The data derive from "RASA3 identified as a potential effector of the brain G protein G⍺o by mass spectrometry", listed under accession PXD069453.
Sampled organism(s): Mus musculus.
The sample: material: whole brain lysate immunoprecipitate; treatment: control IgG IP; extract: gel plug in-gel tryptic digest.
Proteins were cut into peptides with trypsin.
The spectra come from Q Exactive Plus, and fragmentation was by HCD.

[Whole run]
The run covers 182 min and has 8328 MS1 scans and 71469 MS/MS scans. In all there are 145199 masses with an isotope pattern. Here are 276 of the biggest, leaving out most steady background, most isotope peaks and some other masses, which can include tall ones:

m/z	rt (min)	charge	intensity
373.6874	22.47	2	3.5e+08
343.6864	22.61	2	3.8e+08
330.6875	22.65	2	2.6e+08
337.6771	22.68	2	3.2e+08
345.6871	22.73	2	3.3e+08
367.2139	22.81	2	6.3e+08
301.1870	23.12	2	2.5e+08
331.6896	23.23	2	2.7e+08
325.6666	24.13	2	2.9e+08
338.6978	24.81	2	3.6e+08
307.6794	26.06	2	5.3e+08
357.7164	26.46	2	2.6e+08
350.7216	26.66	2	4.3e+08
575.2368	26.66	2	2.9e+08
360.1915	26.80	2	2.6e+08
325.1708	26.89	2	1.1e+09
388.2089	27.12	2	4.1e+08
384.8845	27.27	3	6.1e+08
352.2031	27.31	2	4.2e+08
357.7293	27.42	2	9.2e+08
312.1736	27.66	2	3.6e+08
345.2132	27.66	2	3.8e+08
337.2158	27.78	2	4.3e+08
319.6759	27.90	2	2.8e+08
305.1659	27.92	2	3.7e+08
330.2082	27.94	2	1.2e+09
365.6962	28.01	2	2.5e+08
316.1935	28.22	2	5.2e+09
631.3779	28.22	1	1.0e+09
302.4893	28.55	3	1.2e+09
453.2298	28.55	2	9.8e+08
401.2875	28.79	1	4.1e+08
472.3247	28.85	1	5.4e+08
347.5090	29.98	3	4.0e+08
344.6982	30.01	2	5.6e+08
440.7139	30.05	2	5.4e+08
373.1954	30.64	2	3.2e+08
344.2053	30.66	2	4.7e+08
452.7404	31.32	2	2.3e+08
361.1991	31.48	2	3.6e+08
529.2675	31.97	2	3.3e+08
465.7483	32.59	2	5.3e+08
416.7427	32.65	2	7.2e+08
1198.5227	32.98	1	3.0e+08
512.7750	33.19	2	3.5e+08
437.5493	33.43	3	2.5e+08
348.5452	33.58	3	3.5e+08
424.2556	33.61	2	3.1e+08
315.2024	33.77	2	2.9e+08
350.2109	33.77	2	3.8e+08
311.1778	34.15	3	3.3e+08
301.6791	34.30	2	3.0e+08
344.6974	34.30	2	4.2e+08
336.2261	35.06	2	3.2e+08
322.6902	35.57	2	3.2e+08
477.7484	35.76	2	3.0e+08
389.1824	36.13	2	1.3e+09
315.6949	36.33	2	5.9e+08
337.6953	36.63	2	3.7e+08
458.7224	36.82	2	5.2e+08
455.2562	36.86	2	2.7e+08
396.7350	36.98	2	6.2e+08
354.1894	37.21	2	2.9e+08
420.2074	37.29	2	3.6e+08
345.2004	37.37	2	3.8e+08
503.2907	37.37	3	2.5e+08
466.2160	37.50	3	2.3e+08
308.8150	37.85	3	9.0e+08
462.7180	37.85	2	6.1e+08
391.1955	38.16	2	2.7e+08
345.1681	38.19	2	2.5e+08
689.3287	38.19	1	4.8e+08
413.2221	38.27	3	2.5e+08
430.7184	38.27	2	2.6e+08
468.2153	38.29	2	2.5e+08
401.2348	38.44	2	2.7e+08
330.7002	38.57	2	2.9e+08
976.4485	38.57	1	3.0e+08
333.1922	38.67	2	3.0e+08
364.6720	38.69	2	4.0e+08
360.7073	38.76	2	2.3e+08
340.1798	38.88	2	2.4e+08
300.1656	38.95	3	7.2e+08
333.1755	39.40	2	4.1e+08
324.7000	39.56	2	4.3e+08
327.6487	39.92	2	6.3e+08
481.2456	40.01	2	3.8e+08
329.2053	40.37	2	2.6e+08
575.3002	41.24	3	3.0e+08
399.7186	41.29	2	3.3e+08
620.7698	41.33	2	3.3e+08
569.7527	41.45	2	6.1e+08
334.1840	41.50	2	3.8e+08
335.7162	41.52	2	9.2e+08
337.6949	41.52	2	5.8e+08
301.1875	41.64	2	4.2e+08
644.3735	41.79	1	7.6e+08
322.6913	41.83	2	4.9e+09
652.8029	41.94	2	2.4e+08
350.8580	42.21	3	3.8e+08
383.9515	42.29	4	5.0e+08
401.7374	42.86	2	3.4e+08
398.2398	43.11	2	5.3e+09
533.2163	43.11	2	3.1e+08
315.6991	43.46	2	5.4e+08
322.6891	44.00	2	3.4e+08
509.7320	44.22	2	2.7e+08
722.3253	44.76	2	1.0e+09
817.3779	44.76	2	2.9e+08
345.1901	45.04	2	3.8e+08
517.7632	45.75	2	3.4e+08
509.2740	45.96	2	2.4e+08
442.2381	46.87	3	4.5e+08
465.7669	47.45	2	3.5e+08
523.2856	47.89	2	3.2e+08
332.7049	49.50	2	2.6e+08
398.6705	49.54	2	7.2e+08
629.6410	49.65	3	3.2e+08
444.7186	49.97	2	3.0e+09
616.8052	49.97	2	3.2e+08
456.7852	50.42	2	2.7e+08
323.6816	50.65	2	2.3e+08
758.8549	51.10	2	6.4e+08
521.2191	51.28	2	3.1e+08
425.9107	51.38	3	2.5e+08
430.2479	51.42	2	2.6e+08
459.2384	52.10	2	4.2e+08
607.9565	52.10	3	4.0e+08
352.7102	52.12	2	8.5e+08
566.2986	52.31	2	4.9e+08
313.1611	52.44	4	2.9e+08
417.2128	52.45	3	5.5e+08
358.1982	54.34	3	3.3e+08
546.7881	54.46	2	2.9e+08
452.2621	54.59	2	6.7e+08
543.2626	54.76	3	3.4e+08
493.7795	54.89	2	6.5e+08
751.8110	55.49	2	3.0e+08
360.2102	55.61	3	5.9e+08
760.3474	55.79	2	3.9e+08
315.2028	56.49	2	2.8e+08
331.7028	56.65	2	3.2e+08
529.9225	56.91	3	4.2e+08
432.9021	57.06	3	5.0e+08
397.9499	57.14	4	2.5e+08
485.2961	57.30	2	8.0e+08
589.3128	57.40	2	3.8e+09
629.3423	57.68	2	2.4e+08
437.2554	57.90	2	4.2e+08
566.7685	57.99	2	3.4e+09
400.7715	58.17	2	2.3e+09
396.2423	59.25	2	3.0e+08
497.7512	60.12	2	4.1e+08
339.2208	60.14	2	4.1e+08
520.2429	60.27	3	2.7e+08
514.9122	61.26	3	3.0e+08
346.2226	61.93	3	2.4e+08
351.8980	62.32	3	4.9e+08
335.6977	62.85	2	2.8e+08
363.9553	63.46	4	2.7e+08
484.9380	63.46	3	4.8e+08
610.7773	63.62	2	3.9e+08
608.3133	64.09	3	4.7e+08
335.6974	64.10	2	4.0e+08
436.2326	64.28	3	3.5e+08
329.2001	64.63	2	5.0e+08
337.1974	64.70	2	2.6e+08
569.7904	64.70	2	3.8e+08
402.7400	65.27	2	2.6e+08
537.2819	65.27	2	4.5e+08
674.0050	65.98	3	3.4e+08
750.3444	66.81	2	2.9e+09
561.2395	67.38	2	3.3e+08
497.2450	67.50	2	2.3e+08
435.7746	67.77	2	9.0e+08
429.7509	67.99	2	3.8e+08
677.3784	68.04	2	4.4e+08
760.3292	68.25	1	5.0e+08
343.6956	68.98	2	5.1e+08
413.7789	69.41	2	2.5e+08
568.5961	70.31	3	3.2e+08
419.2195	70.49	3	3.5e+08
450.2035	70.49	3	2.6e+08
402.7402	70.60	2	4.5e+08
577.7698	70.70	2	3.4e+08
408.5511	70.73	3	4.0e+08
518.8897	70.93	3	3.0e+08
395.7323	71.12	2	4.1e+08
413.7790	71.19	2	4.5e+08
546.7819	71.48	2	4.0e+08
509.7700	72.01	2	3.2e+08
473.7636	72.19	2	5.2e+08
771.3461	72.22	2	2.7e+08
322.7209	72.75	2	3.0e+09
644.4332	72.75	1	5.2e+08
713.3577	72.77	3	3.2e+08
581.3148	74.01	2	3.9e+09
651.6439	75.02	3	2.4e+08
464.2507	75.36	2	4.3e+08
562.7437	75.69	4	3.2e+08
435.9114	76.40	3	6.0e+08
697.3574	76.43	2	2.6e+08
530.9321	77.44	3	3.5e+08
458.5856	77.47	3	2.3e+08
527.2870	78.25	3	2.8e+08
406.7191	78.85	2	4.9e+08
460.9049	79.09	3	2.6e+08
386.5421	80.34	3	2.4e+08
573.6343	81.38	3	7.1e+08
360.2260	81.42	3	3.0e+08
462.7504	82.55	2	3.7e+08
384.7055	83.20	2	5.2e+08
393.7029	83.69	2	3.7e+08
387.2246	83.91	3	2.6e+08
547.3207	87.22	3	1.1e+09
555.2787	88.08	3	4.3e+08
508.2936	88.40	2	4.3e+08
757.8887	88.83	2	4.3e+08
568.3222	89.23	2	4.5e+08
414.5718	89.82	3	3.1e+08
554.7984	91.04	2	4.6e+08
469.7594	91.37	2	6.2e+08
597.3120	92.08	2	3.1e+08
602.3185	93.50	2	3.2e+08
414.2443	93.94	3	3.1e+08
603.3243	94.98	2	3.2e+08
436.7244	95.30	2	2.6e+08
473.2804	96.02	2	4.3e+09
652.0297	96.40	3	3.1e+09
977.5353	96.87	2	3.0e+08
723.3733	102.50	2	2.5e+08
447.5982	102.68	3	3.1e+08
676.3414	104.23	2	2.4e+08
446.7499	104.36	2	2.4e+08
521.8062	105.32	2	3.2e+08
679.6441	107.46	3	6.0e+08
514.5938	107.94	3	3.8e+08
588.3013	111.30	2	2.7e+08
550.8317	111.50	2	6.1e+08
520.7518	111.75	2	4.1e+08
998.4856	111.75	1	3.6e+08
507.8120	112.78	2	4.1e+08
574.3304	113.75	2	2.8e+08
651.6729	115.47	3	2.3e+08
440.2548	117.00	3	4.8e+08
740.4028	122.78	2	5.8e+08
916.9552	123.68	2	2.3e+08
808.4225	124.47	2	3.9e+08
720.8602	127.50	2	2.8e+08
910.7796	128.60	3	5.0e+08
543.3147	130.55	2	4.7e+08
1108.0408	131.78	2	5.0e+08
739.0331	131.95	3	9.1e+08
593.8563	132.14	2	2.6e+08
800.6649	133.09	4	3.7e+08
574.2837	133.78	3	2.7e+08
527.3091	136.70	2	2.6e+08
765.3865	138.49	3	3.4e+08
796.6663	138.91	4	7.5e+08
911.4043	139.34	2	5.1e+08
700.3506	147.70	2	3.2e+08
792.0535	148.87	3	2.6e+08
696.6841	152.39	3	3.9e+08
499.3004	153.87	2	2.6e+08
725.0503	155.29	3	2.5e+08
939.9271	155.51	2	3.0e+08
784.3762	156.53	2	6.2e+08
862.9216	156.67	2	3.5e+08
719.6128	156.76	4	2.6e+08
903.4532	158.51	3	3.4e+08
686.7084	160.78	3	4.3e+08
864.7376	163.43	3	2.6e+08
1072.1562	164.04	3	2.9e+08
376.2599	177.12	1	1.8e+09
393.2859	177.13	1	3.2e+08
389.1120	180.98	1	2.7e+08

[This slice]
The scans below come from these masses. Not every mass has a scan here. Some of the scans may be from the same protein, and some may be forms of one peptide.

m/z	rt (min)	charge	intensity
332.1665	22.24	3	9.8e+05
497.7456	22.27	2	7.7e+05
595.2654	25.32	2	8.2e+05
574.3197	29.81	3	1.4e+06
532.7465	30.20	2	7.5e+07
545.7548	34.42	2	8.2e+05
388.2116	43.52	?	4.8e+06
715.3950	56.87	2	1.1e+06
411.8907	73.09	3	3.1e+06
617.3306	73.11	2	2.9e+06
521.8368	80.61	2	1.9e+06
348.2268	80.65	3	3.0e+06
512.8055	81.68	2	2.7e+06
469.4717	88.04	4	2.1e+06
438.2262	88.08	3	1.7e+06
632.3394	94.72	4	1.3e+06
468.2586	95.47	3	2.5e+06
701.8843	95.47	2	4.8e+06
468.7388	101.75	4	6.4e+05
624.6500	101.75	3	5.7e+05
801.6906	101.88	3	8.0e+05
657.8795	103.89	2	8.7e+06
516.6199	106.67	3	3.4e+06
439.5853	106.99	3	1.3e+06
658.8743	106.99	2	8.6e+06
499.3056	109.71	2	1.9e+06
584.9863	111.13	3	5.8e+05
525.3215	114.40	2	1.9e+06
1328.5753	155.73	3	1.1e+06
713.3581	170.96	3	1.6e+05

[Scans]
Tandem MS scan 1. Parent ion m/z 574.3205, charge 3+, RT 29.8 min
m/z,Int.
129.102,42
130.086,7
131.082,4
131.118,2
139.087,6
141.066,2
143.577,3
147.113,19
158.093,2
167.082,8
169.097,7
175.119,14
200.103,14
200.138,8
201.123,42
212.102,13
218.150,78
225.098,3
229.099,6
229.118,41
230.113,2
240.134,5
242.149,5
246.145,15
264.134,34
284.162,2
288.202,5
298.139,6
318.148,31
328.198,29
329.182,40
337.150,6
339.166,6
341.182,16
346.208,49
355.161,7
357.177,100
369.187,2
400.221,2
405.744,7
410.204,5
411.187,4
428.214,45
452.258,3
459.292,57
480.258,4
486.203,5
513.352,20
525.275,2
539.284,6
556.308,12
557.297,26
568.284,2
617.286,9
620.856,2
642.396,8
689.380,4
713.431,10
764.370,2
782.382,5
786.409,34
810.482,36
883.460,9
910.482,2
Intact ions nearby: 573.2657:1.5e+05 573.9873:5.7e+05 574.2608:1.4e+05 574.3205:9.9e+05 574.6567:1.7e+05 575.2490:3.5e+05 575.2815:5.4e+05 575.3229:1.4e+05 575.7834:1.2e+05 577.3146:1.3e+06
Annotated peaks:
y1	175.119
y4	513.352
y5	642.396
y6	713.431
y7	810.482
y7^2+	405.744
y11^2+	620.856
y12^2+	689.380
b3	230.113
b5	480.258
b8	782.382
b9	910.482
y1-NH3	158.093
y3-NH3^2+	200.138
b2-H2O	141.066
b3-H2O	212.102
b8-H2O	764.370
a2	131.082
Top candidate: GTALHSSQKPAEPIKR as its M+1 isotope
Certainty: 90%
From: Serine/threonine-protein kinase 25 (Stk25, Q9Z2W1)

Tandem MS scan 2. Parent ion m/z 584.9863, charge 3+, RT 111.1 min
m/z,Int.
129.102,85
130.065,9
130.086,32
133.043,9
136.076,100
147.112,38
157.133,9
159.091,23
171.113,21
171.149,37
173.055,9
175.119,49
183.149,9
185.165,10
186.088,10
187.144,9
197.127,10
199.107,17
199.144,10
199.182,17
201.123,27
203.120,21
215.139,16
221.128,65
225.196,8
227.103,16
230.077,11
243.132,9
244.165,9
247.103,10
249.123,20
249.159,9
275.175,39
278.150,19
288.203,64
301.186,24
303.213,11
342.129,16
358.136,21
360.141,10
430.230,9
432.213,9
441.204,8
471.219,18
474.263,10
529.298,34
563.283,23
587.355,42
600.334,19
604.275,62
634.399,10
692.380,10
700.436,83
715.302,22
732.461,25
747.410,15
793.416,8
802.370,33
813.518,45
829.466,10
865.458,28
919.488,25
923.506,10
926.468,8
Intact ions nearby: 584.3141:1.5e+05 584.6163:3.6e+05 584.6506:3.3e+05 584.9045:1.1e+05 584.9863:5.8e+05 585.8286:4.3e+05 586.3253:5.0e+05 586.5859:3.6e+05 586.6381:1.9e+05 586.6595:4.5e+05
Annotated peaks:
y1	147.112
y5	604.275
y7	802.370
b6	732.461
y1-H2O	129.102
y1-NH3	130.086
Imm-C(cam)	133.043
Imm-Y	136.076
Top candidate: KIILTYFAPTPEAC(cam)K as its M+1 isotope
Certainty: 55%
From: FERM domain-containing protein 5 (Frmd5, Q6P5H6), if the peptide is right

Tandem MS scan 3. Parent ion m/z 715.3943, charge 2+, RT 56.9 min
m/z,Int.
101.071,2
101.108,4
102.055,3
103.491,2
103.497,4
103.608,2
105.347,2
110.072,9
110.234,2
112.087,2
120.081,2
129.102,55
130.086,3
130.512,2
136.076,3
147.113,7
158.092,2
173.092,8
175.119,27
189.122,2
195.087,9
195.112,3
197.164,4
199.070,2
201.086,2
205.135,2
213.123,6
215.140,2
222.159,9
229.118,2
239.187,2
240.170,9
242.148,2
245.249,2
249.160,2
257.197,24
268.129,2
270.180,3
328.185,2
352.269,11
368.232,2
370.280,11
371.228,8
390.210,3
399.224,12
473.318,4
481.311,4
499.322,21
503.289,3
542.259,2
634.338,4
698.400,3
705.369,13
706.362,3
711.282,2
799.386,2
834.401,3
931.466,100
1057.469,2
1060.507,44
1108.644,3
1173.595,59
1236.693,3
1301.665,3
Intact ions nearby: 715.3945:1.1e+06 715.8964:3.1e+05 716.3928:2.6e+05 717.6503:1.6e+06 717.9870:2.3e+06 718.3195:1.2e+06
Annotated peaks:
y1	175.119
y3	390.210
y4	503.289
y5	634.338
y6	705.369
y8	931.466
y9	1060.507
y10	1173.595
b2	257.197
b3	370.280
b4	499.322
y1-NH3	158.092
b2-H2O	239.187
b2-NH3	240.170
b3-H2O	352.269
b4-H2O	481.311
a1	101.108
EA-CO internal	173.092
EA internal	201.086
LQ internal	242.148
KIE internal	371.228
Imm-Q	101.071
Imm-E	102.055
Imm-R-NH3	112.087
Top candidate: KKIEPEAMLQSR
Certainty: 99%
From: Band 4.1-like protein 1 (Epb41l1, Q9Z2H5)

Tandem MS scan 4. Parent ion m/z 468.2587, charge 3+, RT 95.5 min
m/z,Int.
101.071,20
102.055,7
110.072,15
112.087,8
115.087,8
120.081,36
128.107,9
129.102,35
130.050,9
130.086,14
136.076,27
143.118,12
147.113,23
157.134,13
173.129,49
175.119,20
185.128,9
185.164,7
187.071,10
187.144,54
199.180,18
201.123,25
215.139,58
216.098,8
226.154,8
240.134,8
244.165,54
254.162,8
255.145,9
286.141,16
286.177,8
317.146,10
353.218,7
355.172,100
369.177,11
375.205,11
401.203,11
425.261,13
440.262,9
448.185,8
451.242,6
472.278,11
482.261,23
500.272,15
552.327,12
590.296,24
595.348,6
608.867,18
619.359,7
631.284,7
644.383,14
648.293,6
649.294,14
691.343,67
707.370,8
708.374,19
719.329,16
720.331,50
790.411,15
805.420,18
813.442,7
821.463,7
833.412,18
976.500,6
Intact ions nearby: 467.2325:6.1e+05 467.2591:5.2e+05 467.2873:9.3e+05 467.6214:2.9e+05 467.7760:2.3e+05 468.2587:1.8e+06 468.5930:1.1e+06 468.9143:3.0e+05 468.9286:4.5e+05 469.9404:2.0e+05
Annotated peaks:
y1	147.113
y2	244.165
y3	375.205
y5	590.296
y6	691.343
y7	790.411
b2	215.139
b4	401.203
b5	500.272
y1-H2O	129.102
y1-NH3	130.086
y2-H2O	226.154
b5-H2O	482.261
b6-H2O	595.348
a2	187.144
a5	472.278
EGV internal	286.141
TSQ internal	317.146
TSQM internal	448.185
Imm-Q	101.071
Imm-E	102.055
Top candidate: TIEGVIVTSQMPK
Certainty: 99%
From: AP-3 complex subunit mu-2 (Ap3m2, Q8R2R9)

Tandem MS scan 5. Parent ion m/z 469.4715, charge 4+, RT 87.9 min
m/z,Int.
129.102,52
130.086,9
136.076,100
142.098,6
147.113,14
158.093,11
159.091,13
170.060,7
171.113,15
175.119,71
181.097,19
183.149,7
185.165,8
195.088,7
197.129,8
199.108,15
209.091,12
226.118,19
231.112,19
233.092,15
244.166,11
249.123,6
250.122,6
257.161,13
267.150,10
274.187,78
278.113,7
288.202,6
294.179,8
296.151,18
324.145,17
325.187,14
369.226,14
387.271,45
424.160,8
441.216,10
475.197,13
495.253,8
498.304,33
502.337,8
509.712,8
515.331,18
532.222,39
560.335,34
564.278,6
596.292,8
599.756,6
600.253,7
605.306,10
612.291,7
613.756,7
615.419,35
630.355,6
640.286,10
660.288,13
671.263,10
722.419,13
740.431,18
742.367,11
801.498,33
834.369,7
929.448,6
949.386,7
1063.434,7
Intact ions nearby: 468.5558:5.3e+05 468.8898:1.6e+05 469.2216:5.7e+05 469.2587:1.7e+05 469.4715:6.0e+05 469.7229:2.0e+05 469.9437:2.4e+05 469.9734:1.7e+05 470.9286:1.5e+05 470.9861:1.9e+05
Annotated peaks: none
Top candidate: unknown

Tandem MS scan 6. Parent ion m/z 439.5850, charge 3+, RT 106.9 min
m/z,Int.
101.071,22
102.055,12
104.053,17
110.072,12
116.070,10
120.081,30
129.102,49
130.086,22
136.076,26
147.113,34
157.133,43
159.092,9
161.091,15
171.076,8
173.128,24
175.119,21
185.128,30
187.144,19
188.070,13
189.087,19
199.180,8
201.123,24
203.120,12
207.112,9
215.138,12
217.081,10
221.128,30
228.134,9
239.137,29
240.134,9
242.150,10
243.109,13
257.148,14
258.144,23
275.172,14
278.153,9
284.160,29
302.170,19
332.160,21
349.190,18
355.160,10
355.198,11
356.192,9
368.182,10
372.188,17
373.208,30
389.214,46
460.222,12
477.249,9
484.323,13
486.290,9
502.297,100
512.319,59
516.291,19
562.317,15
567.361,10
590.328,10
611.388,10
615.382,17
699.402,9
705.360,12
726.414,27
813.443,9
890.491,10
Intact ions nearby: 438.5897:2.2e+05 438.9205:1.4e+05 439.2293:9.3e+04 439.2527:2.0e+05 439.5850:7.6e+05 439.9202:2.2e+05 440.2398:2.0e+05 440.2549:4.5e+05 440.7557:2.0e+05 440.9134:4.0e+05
Annotated peaks:
y1	147.113
y2	275.172
y3	389.214
y4	502.297
y5	615.382
b2	189.087
b3	302.170
b4	373.208
b5	486.290
y1-H2O	129.102
y1-NH3	130.086
y2-NH3	258.144
y3-NH3	372.188
y6-NH3	699.402
y7-H2O	813.443
b2-H2O	171.076
b3-H2O	284.160
b4-H2O	355.198
a2	161.091
INQ internal	356.192
Imm-Q	101.071
Top candidate: TSIAIDTIINQK
Certainty: 99%
From: ATP synthase F(1) complex subunit alpha, mitochondrial (Atp5f1a, Q03265)

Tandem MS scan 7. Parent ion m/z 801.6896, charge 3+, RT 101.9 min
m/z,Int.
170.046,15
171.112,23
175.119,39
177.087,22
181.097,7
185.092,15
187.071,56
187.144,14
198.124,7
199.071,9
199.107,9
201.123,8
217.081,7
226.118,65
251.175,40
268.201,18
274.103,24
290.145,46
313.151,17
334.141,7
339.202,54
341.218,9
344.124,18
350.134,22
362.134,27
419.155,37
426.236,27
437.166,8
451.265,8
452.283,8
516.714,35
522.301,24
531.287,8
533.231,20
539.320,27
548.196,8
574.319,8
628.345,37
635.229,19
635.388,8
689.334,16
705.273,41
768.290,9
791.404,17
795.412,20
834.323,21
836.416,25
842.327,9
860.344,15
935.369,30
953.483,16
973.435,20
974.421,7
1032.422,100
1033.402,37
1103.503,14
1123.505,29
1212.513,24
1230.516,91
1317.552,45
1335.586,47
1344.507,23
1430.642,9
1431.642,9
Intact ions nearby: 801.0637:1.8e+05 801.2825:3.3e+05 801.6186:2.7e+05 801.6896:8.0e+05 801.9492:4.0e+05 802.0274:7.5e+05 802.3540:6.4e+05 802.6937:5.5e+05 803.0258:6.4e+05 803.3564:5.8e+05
Annotated peaks:
y1	175.119
y2	290.145
y4	533.231
y6	705.273
y7	834.323
y8	935.369
y9	1032.422
y9^2+	516.714
y11	1230.516
y12	1317.552
y13	1430.642
b2	199.071
b3	362.134
b4	419.155
b5	548.196
b6	635.229
b8	860.344
b9	973.435
y11-H2O	1212.513
b3-H2O	344.124
b8-H2O	842.327
a3	334.141
PT-CO internal	171.112
PT-H2O internal	181.097
SP internal	185.092
GE internal	187.071
PQ-CO internal	198.124
PT internal	199.107
LS internal	201.123
ES internal	217.081
PQ internal	226.118
GES internal	274.103
SPQ internal	313.151
PQL internal	339.202
YGE internal	350.134
SPQL internal	426.236
SYGE internal	437.166
PQLL internal	452.283
PQLLS internal	539.320
y13 M+1	1431.642
Top candidate: (pyro)-QSYGESPQLLSPTPTEGDQDDR
Certainty: 99%
From: Isoform 4 of Actin-binding LIM protein 2 (Ablim2, Q8BL65-4) (or a close relative)

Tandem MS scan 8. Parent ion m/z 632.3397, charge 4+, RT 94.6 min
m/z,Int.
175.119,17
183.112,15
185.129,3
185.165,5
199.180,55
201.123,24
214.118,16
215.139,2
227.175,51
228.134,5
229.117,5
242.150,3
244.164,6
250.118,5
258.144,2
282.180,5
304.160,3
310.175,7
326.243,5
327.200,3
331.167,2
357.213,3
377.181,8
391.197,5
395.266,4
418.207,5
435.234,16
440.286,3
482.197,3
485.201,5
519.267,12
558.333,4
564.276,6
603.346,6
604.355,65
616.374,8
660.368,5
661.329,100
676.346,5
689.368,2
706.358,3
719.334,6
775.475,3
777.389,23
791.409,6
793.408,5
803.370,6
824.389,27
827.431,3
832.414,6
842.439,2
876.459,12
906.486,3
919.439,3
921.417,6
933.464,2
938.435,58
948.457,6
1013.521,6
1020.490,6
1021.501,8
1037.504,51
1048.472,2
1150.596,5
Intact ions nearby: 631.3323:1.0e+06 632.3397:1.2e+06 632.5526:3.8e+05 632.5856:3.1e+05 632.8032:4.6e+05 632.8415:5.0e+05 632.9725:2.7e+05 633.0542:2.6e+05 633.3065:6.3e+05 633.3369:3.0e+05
Annotated peaks: none
Top candidate: not identified

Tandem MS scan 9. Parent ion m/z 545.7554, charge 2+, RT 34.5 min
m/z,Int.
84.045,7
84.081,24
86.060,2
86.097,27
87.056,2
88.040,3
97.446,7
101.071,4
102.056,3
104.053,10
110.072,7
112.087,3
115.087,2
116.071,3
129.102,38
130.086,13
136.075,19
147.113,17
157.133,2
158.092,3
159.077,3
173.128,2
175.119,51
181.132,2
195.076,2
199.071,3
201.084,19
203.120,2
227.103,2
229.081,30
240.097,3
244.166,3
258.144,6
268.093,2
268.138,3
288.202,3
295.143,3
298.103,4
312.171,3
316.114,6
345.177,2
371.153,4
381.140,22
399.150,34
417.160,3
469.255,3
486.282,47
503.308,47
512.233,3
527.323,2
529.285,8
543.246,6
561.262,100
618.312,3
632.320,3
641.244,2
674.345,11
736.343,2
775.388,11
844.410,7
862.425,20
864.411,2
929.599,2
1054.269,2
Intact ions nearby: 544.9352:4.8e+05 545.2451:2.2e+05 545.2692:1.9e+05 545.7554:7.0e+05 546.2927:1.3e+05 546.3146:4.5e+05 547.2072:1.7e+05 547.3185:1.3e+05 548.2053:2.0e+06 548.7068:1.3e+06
Annotated peaks:
y1	175.119
y5	561.262
y6	674.345
y7	775.388
y8	862.425
b2	229.081
b3	316.114
b4	417.160
y1-NH3	158.092
y5-H2O	543.246
y8-H2O	844.410
b3-H2O	298.103
b4-H2O	399.150
b5-H2O	512.233
a1	86.060
a2	201.084
Imm-L/I	86.097
Imm-D	88.040
Imm-R-NH3	112.087
Top candidate: (+26)-SDSTIPSSDR
Certainty: 80%
From: Isoform 2 of Ankyrin-2 (Ank2, Q8C8R3-2), if the peptide is right

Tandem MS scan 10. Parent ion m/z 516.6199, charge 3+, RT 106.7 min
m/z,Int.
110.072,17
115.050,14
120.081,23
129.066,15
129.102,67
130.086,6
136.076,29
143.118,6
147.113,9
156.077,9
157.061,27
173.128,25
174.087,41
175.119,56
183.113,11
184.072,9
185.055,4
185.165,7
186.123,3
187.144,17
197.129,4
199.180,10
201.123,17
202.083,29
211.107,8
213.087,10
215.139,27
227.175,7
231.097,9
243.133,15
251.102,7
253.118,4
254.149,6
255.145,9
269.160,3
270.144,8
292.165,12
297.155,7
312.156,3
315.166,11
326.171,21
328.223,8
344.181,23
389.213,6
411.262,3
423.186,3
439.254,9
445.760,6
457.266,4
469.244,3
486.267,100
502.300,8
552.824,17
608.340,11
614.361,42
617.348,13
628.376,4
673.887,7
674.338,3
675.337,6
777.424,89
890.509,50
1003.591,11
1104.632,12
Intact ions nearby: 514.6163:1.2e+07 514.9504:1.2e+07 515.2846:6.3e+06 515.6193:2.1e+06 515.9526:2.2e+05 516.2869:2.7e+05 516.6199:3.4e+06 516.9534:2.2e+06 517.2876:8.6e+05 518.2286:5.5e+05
Annotated peaks:
y1	175.119
y3	389.213
y4	486.267
y5	614.361
y6	777.424
y7	890.509
y7^2+	445.760
y8	1003.591
y8^2+	502.300
y9	1104.632
y9^2+	552.824
y10^2+	617.348
y11^2+	673.887
b2	202.083
b3	315.166
y4-NH3	469.244
y10-H2O^2+	608.340
b2-H2O	184.072
b2-NH3	185.055
b3-H2O	297.155
a2	174.087
SL-CO internal	173.128
SL-H2O internal	183.113
TL-CO internal	187.144
PV internal	197.129
LL-CO internal	199.180
SL internal	201.123
ET-H2O internal	213.087
TL internal	215.139
LL internal	227.175
ET internal	231.097
LE internal	243.133
YK internal	292.165
PVD internal	312.156
LET-H2O internal	326.171
TLL internal	328.223
LET internal	344.181
LETL internal	457.266
Imm-Y	136.076
Top candidate: NSLETLLYKPVDR
Certainty: 99%
From: Breakpoint cluster region protein (Bcr, Q6PAJ1)

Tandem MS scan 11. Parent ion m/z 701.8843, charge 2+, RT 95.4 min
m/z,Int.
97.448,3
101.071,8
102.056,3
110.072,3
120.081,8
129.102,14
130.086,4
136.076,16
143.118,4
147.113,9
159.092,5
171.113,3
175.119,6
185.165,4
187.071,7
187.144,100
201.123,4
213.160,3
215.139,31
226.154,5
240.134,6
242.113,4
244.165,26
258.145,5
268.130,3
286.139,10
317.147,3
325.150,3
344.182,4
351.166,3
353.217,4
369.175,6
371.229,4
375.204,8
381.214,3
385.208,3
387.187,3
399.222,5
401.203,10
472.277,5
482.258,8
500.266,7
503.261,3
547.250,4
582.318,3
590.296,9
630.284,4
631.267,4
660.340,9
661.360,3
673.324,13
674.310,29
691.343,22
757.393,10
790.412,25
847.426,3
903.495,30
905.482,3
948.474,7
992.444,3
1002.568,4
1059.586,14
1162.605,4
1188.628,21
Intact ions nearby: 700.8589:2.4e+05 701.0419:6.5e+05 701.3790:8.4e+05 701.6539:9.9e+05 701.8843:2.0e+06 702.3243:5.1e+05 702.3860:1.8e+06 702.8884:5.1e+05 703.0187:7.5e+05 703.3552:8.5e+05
The same neutral mass as scan 4, in a different charge state and at about the same time. The peaks in common include that scan's b4, b5, y1, y2, y3, y5, y6 and y7.
Annotated peaks:
y1	147.113
y2	244.165
y3	375.204
y4	503.261
y5	590.296
y6	691.343
y7	790.412
y8	903.495
y9	1002.568
y10	1059.586
y11	1188.628
b2	215.139
b3	344.182
b4	401.203
b5	500.266
y1-H2O	129.102
y1-NH3	130.086
y2-H2O	226.154
b5-H2O	482.258
a2	187.144
a5	472.277
VI-CO internal	185.165
EG internal	187.071
VT internal	201.123
VI internal	213.160
EGV-H2O internal	268.130
EGV internal	286.139
TSQ internal	317.147
IEGV internal	399.222
Imm-Q	101.071
Imm-E	102.056
Top candidate: TIEGVIVTSQMPK
Certainty: 99%
From: AP-3 complex subunit mu-2 (Ap3m2, Q8R2R9)

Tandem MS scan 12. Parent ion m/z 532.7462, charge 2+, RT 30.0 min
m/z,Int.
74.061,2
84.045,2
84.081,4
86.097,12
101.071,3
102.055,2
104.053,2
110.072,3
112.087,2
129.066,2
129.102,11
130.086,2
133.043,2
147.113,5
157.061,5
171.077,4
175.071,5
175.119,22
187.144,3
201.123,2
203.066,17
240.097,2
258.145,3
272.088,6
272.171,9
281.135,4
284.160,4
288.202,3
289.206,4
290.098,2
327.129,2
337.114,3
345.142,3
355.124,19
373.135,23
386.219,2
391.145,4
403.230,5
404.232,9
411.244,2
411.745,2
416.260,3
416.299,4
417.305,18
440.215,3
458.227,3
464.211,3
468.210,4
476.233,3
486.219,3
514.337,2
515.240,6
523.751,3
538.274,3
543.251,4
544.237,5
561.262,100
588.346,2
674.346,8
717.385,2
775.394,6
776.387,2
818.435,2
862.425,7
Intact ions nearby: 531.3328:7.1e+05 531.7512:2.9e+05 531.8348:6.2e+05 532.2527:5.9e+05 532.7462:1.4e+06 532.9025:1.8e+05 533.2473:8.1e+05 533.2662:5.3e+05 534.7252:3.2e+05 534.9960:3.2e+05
Annotated peaks:
y1	175.119
y4	464.211
y5	561.262
y5^2+	281.135
y6	674.346
y7	775.394
y8	862.425
b2	203.066
b3	290.098
b4	391.145
y5-H2O	543.251
y5-NH3	544.237
b3-H2O	272.088
b4-H2O	373.135
b5-H2O	486.219
a2	175.071
Imm-T	74.061
Imm-L/I	86.097
Imm-R-NH3	112.087
Top candidate: SDSTIPSSDR
Certainty: 99%
From: Isoform 2 of Ankyrin-2 (Ank2, Q8C8R3-2)

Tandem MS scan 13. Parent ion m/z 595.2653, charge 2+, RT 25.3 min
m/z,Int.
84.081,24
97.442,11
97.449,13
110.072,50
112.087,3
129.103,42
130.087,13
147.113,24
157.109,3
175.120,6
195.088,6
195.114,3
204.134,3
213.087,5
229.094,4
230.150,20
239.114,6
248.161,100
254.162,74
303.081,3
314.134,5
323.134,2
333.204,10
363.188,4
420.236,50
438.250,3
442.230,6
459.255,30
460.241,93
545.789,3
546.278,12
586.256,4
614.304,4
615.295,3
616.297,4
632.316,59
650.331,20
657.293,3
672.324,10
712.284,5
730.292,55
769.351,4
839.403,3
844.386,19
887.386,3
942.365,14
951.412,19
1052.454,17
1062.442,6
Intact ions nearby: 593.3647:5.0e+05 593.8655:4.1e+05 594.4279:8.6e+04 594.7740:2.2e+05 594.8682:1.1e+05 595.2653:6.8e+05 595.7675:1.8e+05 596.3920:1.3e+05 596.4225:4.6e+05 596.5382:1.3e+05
Annotated peaks: none
Top candidate: no peptide assigned

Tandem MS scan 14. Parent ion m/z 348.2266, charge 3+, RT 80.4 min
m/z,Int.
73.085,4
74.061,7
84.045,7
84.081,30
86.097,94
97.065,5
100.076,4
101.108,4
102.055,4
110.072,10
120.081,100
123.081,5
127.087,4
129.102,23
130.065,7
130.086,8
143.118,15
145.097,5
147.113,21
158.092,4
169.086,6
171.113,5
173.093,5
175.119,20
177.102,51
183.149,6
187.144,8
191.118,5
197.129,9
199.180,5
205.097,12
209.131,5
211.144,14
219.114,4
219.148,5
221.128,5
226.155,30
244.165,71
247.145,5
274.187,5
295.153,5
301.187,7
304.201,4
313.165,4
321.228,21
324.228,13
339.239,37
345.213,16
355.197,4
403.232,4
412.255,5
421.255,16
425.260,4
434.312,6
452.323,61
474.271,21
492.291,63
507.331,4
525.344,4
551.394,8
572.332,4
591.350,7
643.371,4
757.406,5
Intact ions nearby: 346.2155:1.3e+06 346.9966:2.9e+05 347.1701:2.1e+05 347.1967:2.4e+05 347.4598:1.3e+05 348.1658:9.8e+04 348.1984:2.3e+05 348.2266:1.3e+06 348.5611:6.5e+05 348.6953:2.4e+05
Annotated peaks:
y1	147.113
y1^2+	74.061
y2	244.165
y3	345.213
y5	591.350
b2	226.155
b3	339.239
b4	452.323
b5	551.394
y1-H2O	129.102
y1-NH3	130.086
y4-H2O	474.271
b2-NH3	209.131
b3-H2O	321.228
b4-H2O	434.312
a1	101.108
PL-CO internal	183.149
PL internal	211.144
VF-CO internal	219.148
VF internal	247.145
PLI internal	324.228
Imm-K-NH3	84.081
Imm-L/I	86.097
Imm-F	120.081
Top candidate: KPLIVFTPK
Certainty: 99%
From: 2-oxoglutarate dehydrogenase complex component E1 (Ogdh, Q60597)

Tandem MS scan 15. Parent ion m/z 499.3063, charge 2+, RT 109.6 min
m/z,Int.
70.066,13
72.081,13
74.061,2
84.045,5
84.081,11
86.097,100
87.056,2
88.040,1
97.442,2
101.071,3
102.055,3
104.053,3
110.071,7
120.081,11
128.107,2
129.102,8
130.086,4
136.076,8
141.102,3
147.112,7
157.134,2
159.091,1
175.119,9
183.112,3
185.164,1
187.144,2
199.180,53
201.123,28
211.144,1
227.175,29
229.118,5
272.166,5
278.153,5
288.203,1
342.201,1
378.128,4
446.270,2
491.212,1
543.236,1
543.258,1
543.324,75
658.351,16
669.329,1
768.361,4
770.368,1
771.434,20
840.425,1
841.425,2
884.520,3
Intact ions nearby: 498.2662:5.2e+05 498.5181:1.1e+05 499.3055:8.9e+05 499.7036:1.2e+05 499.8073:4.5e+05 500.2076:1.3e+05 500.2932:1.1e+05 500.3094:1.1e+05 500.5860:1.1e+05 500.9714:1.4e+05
Annotated peaks:
y1	175.119
y2	288.203
y4	446.270
y5	543.324
y5^2+	272.166
y6	658.351
y7	771.434
y8	884.520
b2	227.175
a2	199.180
SL-H2O internal	183.112
SL internal	201.123
ID internal	229.118
LID internal	342.201
Imm-P	70.066
Imm-L/I	86.097
Imm-D	88.040
Top candidate: LLIDPASLR
Certainty: 99%
From: Isoleucine--tRNA ligase, cytoplasmic (Iars1, Q8BU30)

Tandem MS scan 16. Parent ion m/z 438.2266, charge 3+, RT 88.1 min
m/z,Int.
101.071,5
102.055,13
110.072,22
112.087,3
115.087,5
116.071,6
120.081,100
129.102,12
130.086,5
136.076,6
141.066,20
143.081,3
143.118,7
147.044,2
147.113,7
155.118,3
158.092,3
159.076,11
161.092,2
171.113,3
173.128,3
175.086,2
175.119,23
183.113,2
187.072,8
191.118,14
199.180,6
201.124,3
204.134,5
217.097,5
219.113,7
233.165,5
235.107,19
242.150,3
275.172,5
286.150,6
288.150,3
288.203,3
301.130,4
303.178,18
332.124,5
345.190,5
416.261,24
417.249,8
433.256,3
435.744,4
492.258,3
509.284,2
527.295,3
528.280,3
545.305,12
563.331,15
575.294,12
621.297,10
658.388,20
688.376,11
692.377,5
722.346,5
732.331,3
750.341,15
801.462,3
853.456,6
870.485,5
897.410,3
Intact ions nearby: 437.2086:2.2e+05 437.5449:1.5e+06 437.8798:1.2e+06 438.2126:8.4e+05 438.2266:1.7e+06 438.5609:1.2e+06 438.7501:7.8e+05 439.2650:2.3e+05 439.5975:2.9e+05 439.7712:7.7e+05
Annotated peaks:
y1	175.119
y2	303.178
y3	416.261
y4	563.331
y5	692.377
b3	345.190
b4	492.258
b5	621.297
b6	750.341
b7	897.410
y1-NH3	158.092
y2-NH3	286.150
b6-H2O	732.331
a2	161.092
a6	722.346
LQ internal	242.150
Imm-Q	101.071
Imm-E	102.055
Imm-R-NH3	112.087
Imm-F	120.081
Top candidate: STRFEEFLQR
Certainty: 99%
From: 2-oxoglutarate dehydrogenase complex component E1 (Ogdh, Q60597)

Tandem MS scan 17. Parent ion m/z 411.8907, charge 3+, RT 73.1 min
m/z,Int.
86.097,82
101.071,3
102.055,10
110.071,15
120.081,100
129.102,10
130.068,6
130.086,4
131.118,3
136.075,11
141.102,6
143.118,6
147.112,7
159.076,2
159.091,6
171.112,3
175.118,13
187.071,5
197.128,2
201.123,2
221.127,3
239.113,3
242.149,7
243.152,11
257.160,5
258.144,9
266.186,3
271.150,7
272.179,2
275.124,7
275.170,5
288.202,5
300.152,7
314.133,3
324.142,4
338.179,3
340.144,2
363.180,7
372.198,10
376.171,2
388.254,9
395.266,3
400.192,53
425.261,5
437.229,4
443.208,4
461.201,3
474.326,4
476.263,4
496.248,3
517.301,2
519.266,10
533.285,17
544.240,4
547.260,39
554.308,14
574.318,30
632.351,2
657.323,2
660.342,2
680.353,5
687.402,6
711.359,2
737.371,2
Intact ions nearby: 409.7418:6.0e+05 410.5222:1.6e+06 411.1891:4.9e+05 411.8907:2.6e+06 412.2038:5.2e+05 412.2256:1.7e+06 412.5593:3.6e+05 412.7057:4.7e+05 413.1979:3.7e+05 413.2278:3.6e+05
Annotated peaks:
y1	147.112
y2	275.170
y3	388.254
y4	517.301
y5	574.318
y6	687.402
b2	271.150
b3	400.192
b4	547.260
b5	660.342
y1-H2O	129.102
y1-NH3	130.086
y2-H2O	257.160
y2-NH3	258.144
a2	243.152
a3	372.198
a4	519.266
a5	632.351
LG-CO internal	143.118
GE-CO internal	159.076
LG internal	171.112
GE internal	187.071
LQ internal	242.149
LGE internal	300.152
Imm-L/I	86.097
Imm-Q	101.071
Imm-E	102.055
Imm-F	120.081
Top candidate: RNEFLGELQK
Certainty: 99%
From: Septin-11 (Septin11, Q8C1B7) (or a close relative)

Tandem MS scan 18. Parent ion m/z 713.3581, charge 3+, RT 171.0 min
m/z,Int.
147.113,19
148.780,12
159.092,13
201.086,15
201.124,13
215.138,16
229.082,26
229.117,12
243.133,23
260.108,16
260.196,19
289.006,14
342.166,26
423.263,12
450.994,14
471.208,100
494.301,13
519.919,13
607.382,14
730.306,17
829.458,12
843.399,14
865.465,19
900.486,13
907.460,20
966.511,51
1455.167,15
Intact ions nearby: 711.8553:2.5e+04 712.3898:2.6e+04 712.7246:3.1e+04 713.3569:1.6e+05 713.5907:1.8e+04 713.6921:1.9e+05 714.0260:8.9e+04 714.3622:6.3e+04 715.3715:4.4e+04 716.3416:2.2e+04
Annotated peaks:
y1	147.113
y2	260.196
y3	423.263
y4	494.301
y5	607.382
y7	865.465
y8	966.511
b2	229.082
b3	342.166
b4	471.208
b6	730.306
b7	843.399
a2	201.086
SL internal	201.124
LT internal	215.138
DL internal	229.117
LE internal	243.133
MQ internal	260.108
Top candidate: (ac)-ADLEMQIESLTEELAYLK
Certainty: 90%
From: Keratin, type I cytoskeletal 10 (KRT10, P13645, Homo sapiens) (or a close relative), a common contaminant

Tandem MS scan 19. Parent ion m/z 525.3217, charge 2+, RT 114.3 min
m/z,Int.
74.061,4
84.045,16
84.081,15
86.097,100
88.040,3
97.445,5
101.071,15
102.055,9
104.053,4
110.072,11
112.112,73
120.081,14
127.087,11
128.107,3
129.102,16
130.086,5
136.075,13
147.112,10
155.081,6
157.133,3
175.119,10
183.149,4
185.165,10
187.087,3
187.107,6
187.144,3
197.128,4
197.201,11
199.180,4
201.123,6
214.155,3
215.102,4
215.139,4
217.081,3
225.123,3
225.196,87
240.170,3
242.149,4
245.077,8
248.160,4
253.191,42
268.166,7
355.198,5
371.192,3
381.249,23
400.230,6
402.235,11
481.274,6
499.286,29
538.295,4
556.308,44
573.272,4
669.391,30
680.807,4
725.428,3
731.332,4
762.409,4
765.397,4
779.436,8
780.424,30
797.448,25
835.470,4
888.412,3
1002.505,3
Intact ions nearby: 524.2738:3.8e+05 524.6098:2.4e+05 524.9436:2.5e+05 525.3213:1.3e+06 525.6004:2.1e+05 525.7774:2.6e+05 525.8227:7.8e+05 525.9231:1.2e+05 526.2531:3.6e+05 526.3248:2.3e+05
Annotated peaks:
y1	147.112
y2	248.160
y4	402.235
y5	499.286
y6	556.308
y7	669.391
y8	797.448
b2	253.191
b3	381.249
y1-H2O	129.102
y1-NH3	130.086
y5-H2O	481.274
y6-H2O	538.295
y8-H2O	779.436
y8-NH3	780.424
a1	112.112
a2	225.196
GP-CO internal	127.087
GP internal	155.081
LQ-CO internal	214.155
LQ internal	242.149
LGP internal	268.166
Imm-T	74.061
Imm-Q-NH3	84.045
Imm-K-NH3	84.081
Imm-L/I	86.097
Imm-Q	101.071
Top candidate: (+26)-ILQLGPPGTK
Certainty: 85%
From: Isoform 2 of Ankyrin-2 (Ank2, Q8C8R3-2)

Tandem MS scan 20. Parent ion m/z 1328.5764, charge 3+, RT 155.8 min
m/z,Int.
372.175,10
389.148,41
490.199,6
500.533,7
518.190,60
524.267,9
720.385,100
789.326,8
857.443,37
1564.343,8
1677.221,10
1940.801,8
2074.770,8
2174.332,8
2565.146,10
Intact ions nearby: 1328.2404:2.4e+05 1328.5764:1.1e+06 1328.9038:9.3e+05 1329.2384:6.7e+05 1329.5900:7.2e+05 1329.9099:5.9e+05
Annotated peaks:
y4	524.267
y6	720.385
y7	857.443
b3	389.148
b4	518.190
a4	490.199
EEL internal	372.175
Top candidate: C(cam)VEELPEWNFDGSSTFQSEGSNSNM(ox)YLHPVAMFR as its M+2 isotope
Certainty: 30%
Close rivals: C(cam)VEELPEW(ox)NFDGSSTFQSEGSNSNMYLHPVAMFR as its M+2 isotope (5%); C(cam)VEELPEWNFDGSSTFQSEGSNSN(deam)M(ox)YLHPVAMFR as its M+1 isotope (5%); C(cam)VEELPEWN(deam)FDGSSTFQSEGSNSNM(ox)YLHPVAMFR as its M+1 isotope (5%)
From: a variant or close relative of Glutamine synthetase (Glul, P15105), if the peptide is right

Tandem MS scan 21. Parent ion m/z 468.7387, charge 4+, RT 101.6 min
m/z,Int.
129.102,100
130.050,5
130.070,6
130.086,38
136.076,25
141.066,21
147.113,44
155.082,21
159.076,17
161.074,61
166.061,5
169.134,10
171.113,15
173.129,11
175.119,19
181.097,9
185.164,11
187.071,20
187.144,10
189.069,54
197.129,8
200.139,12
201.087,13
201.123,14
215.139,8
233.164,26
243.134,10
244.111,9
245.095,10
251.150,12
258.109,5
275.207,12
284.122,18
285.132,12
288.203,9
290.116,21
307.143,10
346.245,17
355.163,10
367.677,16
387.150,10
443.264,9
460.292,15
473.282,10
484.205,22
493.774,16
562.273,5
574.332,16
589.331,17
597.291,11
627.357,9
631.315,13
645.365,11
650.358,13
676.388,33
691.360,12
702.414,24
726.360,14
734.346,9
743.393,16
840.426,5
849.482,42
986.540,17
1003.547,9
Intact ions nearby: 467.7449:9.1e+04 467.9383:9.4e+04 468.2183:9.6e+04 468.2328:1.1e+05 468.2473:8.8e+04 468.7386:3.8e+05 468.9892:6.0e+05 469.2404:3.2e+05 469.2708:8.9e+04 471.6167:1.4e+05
Annotated peaks:
y1	147.113
y2	275.207
y3	346.245
y4	460.292
y5	589.331
y6	702.414
y7	849.482
y8	986.540
y8^2+	493.774
y11^2+	650.358
y13^2+	743.393
b2	189.069
b3	290.116
y1-H2O	129.102
y1-NH3	130.086
y4-NH3	443.264
a2	161.074
GEA internal	258.109
PGE internal	284.122
PGEA internal	355.163
GEAE internal	387.150
PGEAE internal	484.205
PGEAEI internal	597.291
Top candidate: GMTPGEAEIHFLENAKK
Certainty: 99%
From: Band 4.1-like protein 1 (Epb41l1, Q9Z2H5)

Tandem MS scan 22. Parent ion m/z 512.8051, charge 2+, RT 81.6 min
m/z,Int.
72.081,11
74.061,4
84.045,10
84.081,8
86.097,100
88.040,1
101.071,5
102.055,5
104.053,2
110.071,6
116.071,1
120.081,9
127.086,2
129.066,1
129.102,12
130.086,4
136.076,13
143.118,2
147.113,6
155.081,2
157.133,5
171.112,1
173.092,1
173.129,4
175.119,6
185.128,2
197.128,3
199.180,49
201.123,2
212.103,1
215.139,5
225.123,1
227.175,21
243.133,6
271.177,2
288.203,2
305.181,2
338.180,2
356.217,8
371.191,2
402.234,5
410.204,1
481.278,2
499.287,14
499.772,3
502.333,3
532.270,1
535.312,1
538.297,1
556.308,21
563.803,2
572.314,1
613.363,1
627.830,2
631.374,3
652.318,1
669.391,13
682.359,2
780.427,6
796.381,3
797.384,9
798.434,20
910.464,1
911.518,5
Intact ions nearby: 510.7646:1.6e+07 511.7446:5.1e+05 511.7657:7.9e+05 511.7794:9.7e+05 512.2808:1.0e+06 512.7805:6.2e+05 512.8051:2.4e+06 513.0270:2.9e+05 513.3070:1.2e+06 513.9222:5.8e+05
Compared with scan 19, this peptide measures about 25.03 Da lighter. The peaks in common include that scan's y1, y4, y5, y6 and y7. Shifted by that mass: that scan's b3 to 356.217.
Annotated peaks:
y1	147.113
y3	305.181
y4	402.234
y5	499.287
y6	556.308
y7	669.391
y8	798.434
y9	911.518
b2	227.175
b3	356.217
y1-H2O	129.102
y1-NH3	130.086
y5-H2O	481.278
y6-H2O	538.297
y8-H2O	780.427
a2	199.180
GP-CO internal	127.086
LG-CO internal	143.118
GP internal	155.081
LG internal	171.112
LQ(deam)-CO internal	215.139
LQ(deam) internal	243.133
Imm-T	74.061
Imm-K-NH3	84.081
Imm-L/I	86.097
Top candidate: ILQ(deam)LGPPGTK
Certainty: 99%
From: Isoform 2 of Ankyrin-2 (Ank2, Q8C8R3-2)

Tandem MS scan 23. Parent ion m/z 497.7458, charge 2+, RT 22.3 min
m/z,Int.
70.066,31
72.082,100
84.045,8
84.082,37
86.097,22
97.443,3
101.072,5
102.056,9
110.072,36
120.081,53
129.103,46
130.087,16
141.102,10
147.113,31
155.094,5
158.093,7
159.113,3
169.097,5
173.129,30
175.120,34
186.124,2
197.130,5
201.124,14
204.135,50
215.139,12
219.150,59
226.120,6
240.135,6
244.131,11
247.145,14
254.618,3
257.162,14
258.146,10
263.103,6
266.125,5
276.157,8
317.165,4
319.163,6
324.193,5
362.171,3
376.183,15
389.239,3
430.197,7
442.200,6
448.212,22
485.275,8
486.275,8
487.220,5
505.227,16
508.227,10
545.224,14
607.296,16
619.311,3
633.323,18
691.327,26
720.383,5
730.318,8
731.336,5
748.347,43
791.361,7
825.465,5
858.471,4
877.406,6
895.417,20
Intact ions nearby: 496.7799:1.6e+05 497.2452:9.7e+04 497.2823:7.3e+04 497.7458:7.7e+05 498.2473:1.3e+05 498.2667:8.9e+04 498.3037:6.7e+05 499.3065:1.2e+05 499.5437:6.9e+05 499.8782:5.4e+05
Annotated peaks:
y1	147.113
y2	204.135
y3	319.163
y4	376.183
y5	505.227
y6	633.323
y6^2+	317.165
y7	748.347
y8	895.417
y8^2+	448.212
b2	247.145
b3	362.171
b5	619.311
b7	791.361
y1-H2O	129.103
y1-NH3	130.087
y2-H2O	186.124
y5-H2O	487.220
y8-H2O	877.406
a2	219.150
KE-H2O internal	240.135
DK internal	244.131
KE internal	258.146
FD internal	263.103
DKEG internal	430.197
Imm-V	72.082
Imm-E-H2O	84.045
Imm-K-NH3	84.082
Imm-E	102.056
Imm-F	120.081
Top candidate: VFDKEGN(deam)GK
Certainty: 99%
From: Myosin light chain 6B (Myl6b, Q8CI43)

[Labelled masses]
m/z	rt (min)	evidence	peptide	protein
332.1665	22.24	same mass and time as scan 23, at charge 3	VFDKEGN(deam)GK	Myl6b
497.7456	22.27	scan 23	VFDKEGN(deam)GK	Myl6b
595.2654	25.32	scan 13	no label	-
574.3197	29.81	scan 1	GTALHSSQKPAEPIKR as its M+1 isotope	Stk25
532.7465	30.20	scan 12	SDSTIPSSDR	Ank2
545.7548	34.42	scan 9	(+26)-SDSTIPSSDR (uncertain)	Ank2, if the peptide is right
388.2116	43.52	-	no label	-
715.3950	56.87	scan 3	KKIEPEAMLQSR	Epb41l1
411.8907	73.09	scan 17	RNEFLGELQK	Septin11 (or a close relative)
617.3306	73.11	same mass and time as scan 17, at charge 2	RNEFLGELQK	Septin11 (or a close relative)
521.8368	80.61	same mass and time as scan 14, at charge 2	KPLIVFTPK	Ogdh
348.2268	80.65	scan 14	KPLIVFTPK	Ogdh
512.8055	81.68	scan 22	ILQ(deam)LGPPGTK	Ank2
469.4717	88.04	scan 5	no label	-
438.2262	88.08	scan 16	STRFEEFLQR	Ogdh
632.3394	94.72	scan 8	no label	-
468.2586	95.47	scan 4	TIEGVIVTSQMPK	Ap3m2
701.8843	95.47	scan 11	TIEGVIVTSQMPK	Ap3m2
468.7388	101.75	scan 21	GMTPGEAEIHFLENAKK	Epb41l1
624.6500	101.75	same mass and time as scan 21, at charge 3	GMTPGEAEIHFLENAKK	Epb41l1
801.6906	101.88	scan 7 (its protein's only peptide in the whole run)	(pyro)-QSYGESPQLLSPTPTEGDQDDR	Ablim2 (or a close relative) (rests on one peptide)
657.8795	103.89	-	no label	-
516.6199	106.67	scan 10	NSLETLLYKPVDR	Bcr
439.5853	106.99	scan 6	TSIAIDTIINQK	Atp5f1a
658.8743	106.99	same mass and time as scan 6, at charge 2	TSIAIDTIINQK	Atp5f1a
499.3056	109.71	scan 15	LLIDPASLR	Iars1
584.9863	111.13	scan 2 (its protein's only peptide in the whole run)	KIILTYFAPTPEAC(cam)K as its M+1 isotope (uncertain)	Frmd5, if the peptide is right (rests on one peptide)
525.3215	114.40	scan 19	(+26)-ILQLGPPGTK	Ank2
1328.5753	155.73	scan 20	C(cam)VEELPEWNFDGSSTFQSEGSNSNM(ox)YLHPVAMFR as its M+2 isotope (only a guess)	a variant or close relative of Glul, if the peptide is right
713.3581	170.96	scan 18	(ac)-ADLEMQIESLTEELAYLK	KRT10 of Homo sapiens (or a close relative), a contaminant

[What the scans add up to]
- Scans 3 and 21: 2 peptides of Band 4.1-like protein 1 (Epb41l1, Q9Z2H5). These scans cover residues 263-279 and 708-719 of its 879 residues.
- Scans 12, 19 and 22: 2 peptides of Isoform 2 of Ankyrin-2 (Ank2, Q8C8R3-2). These scans cover residues 892-901 and 1058-1067 of its 3926 residues. Scan 9 may belong here too.
- Scans 14 and 16: 2 peptides of 2-oxoglutarate dehydrogenase complex component E1 (Ogdh, Q60597). These scans cover residues 261-270 and 852-860 of its 1023 residues.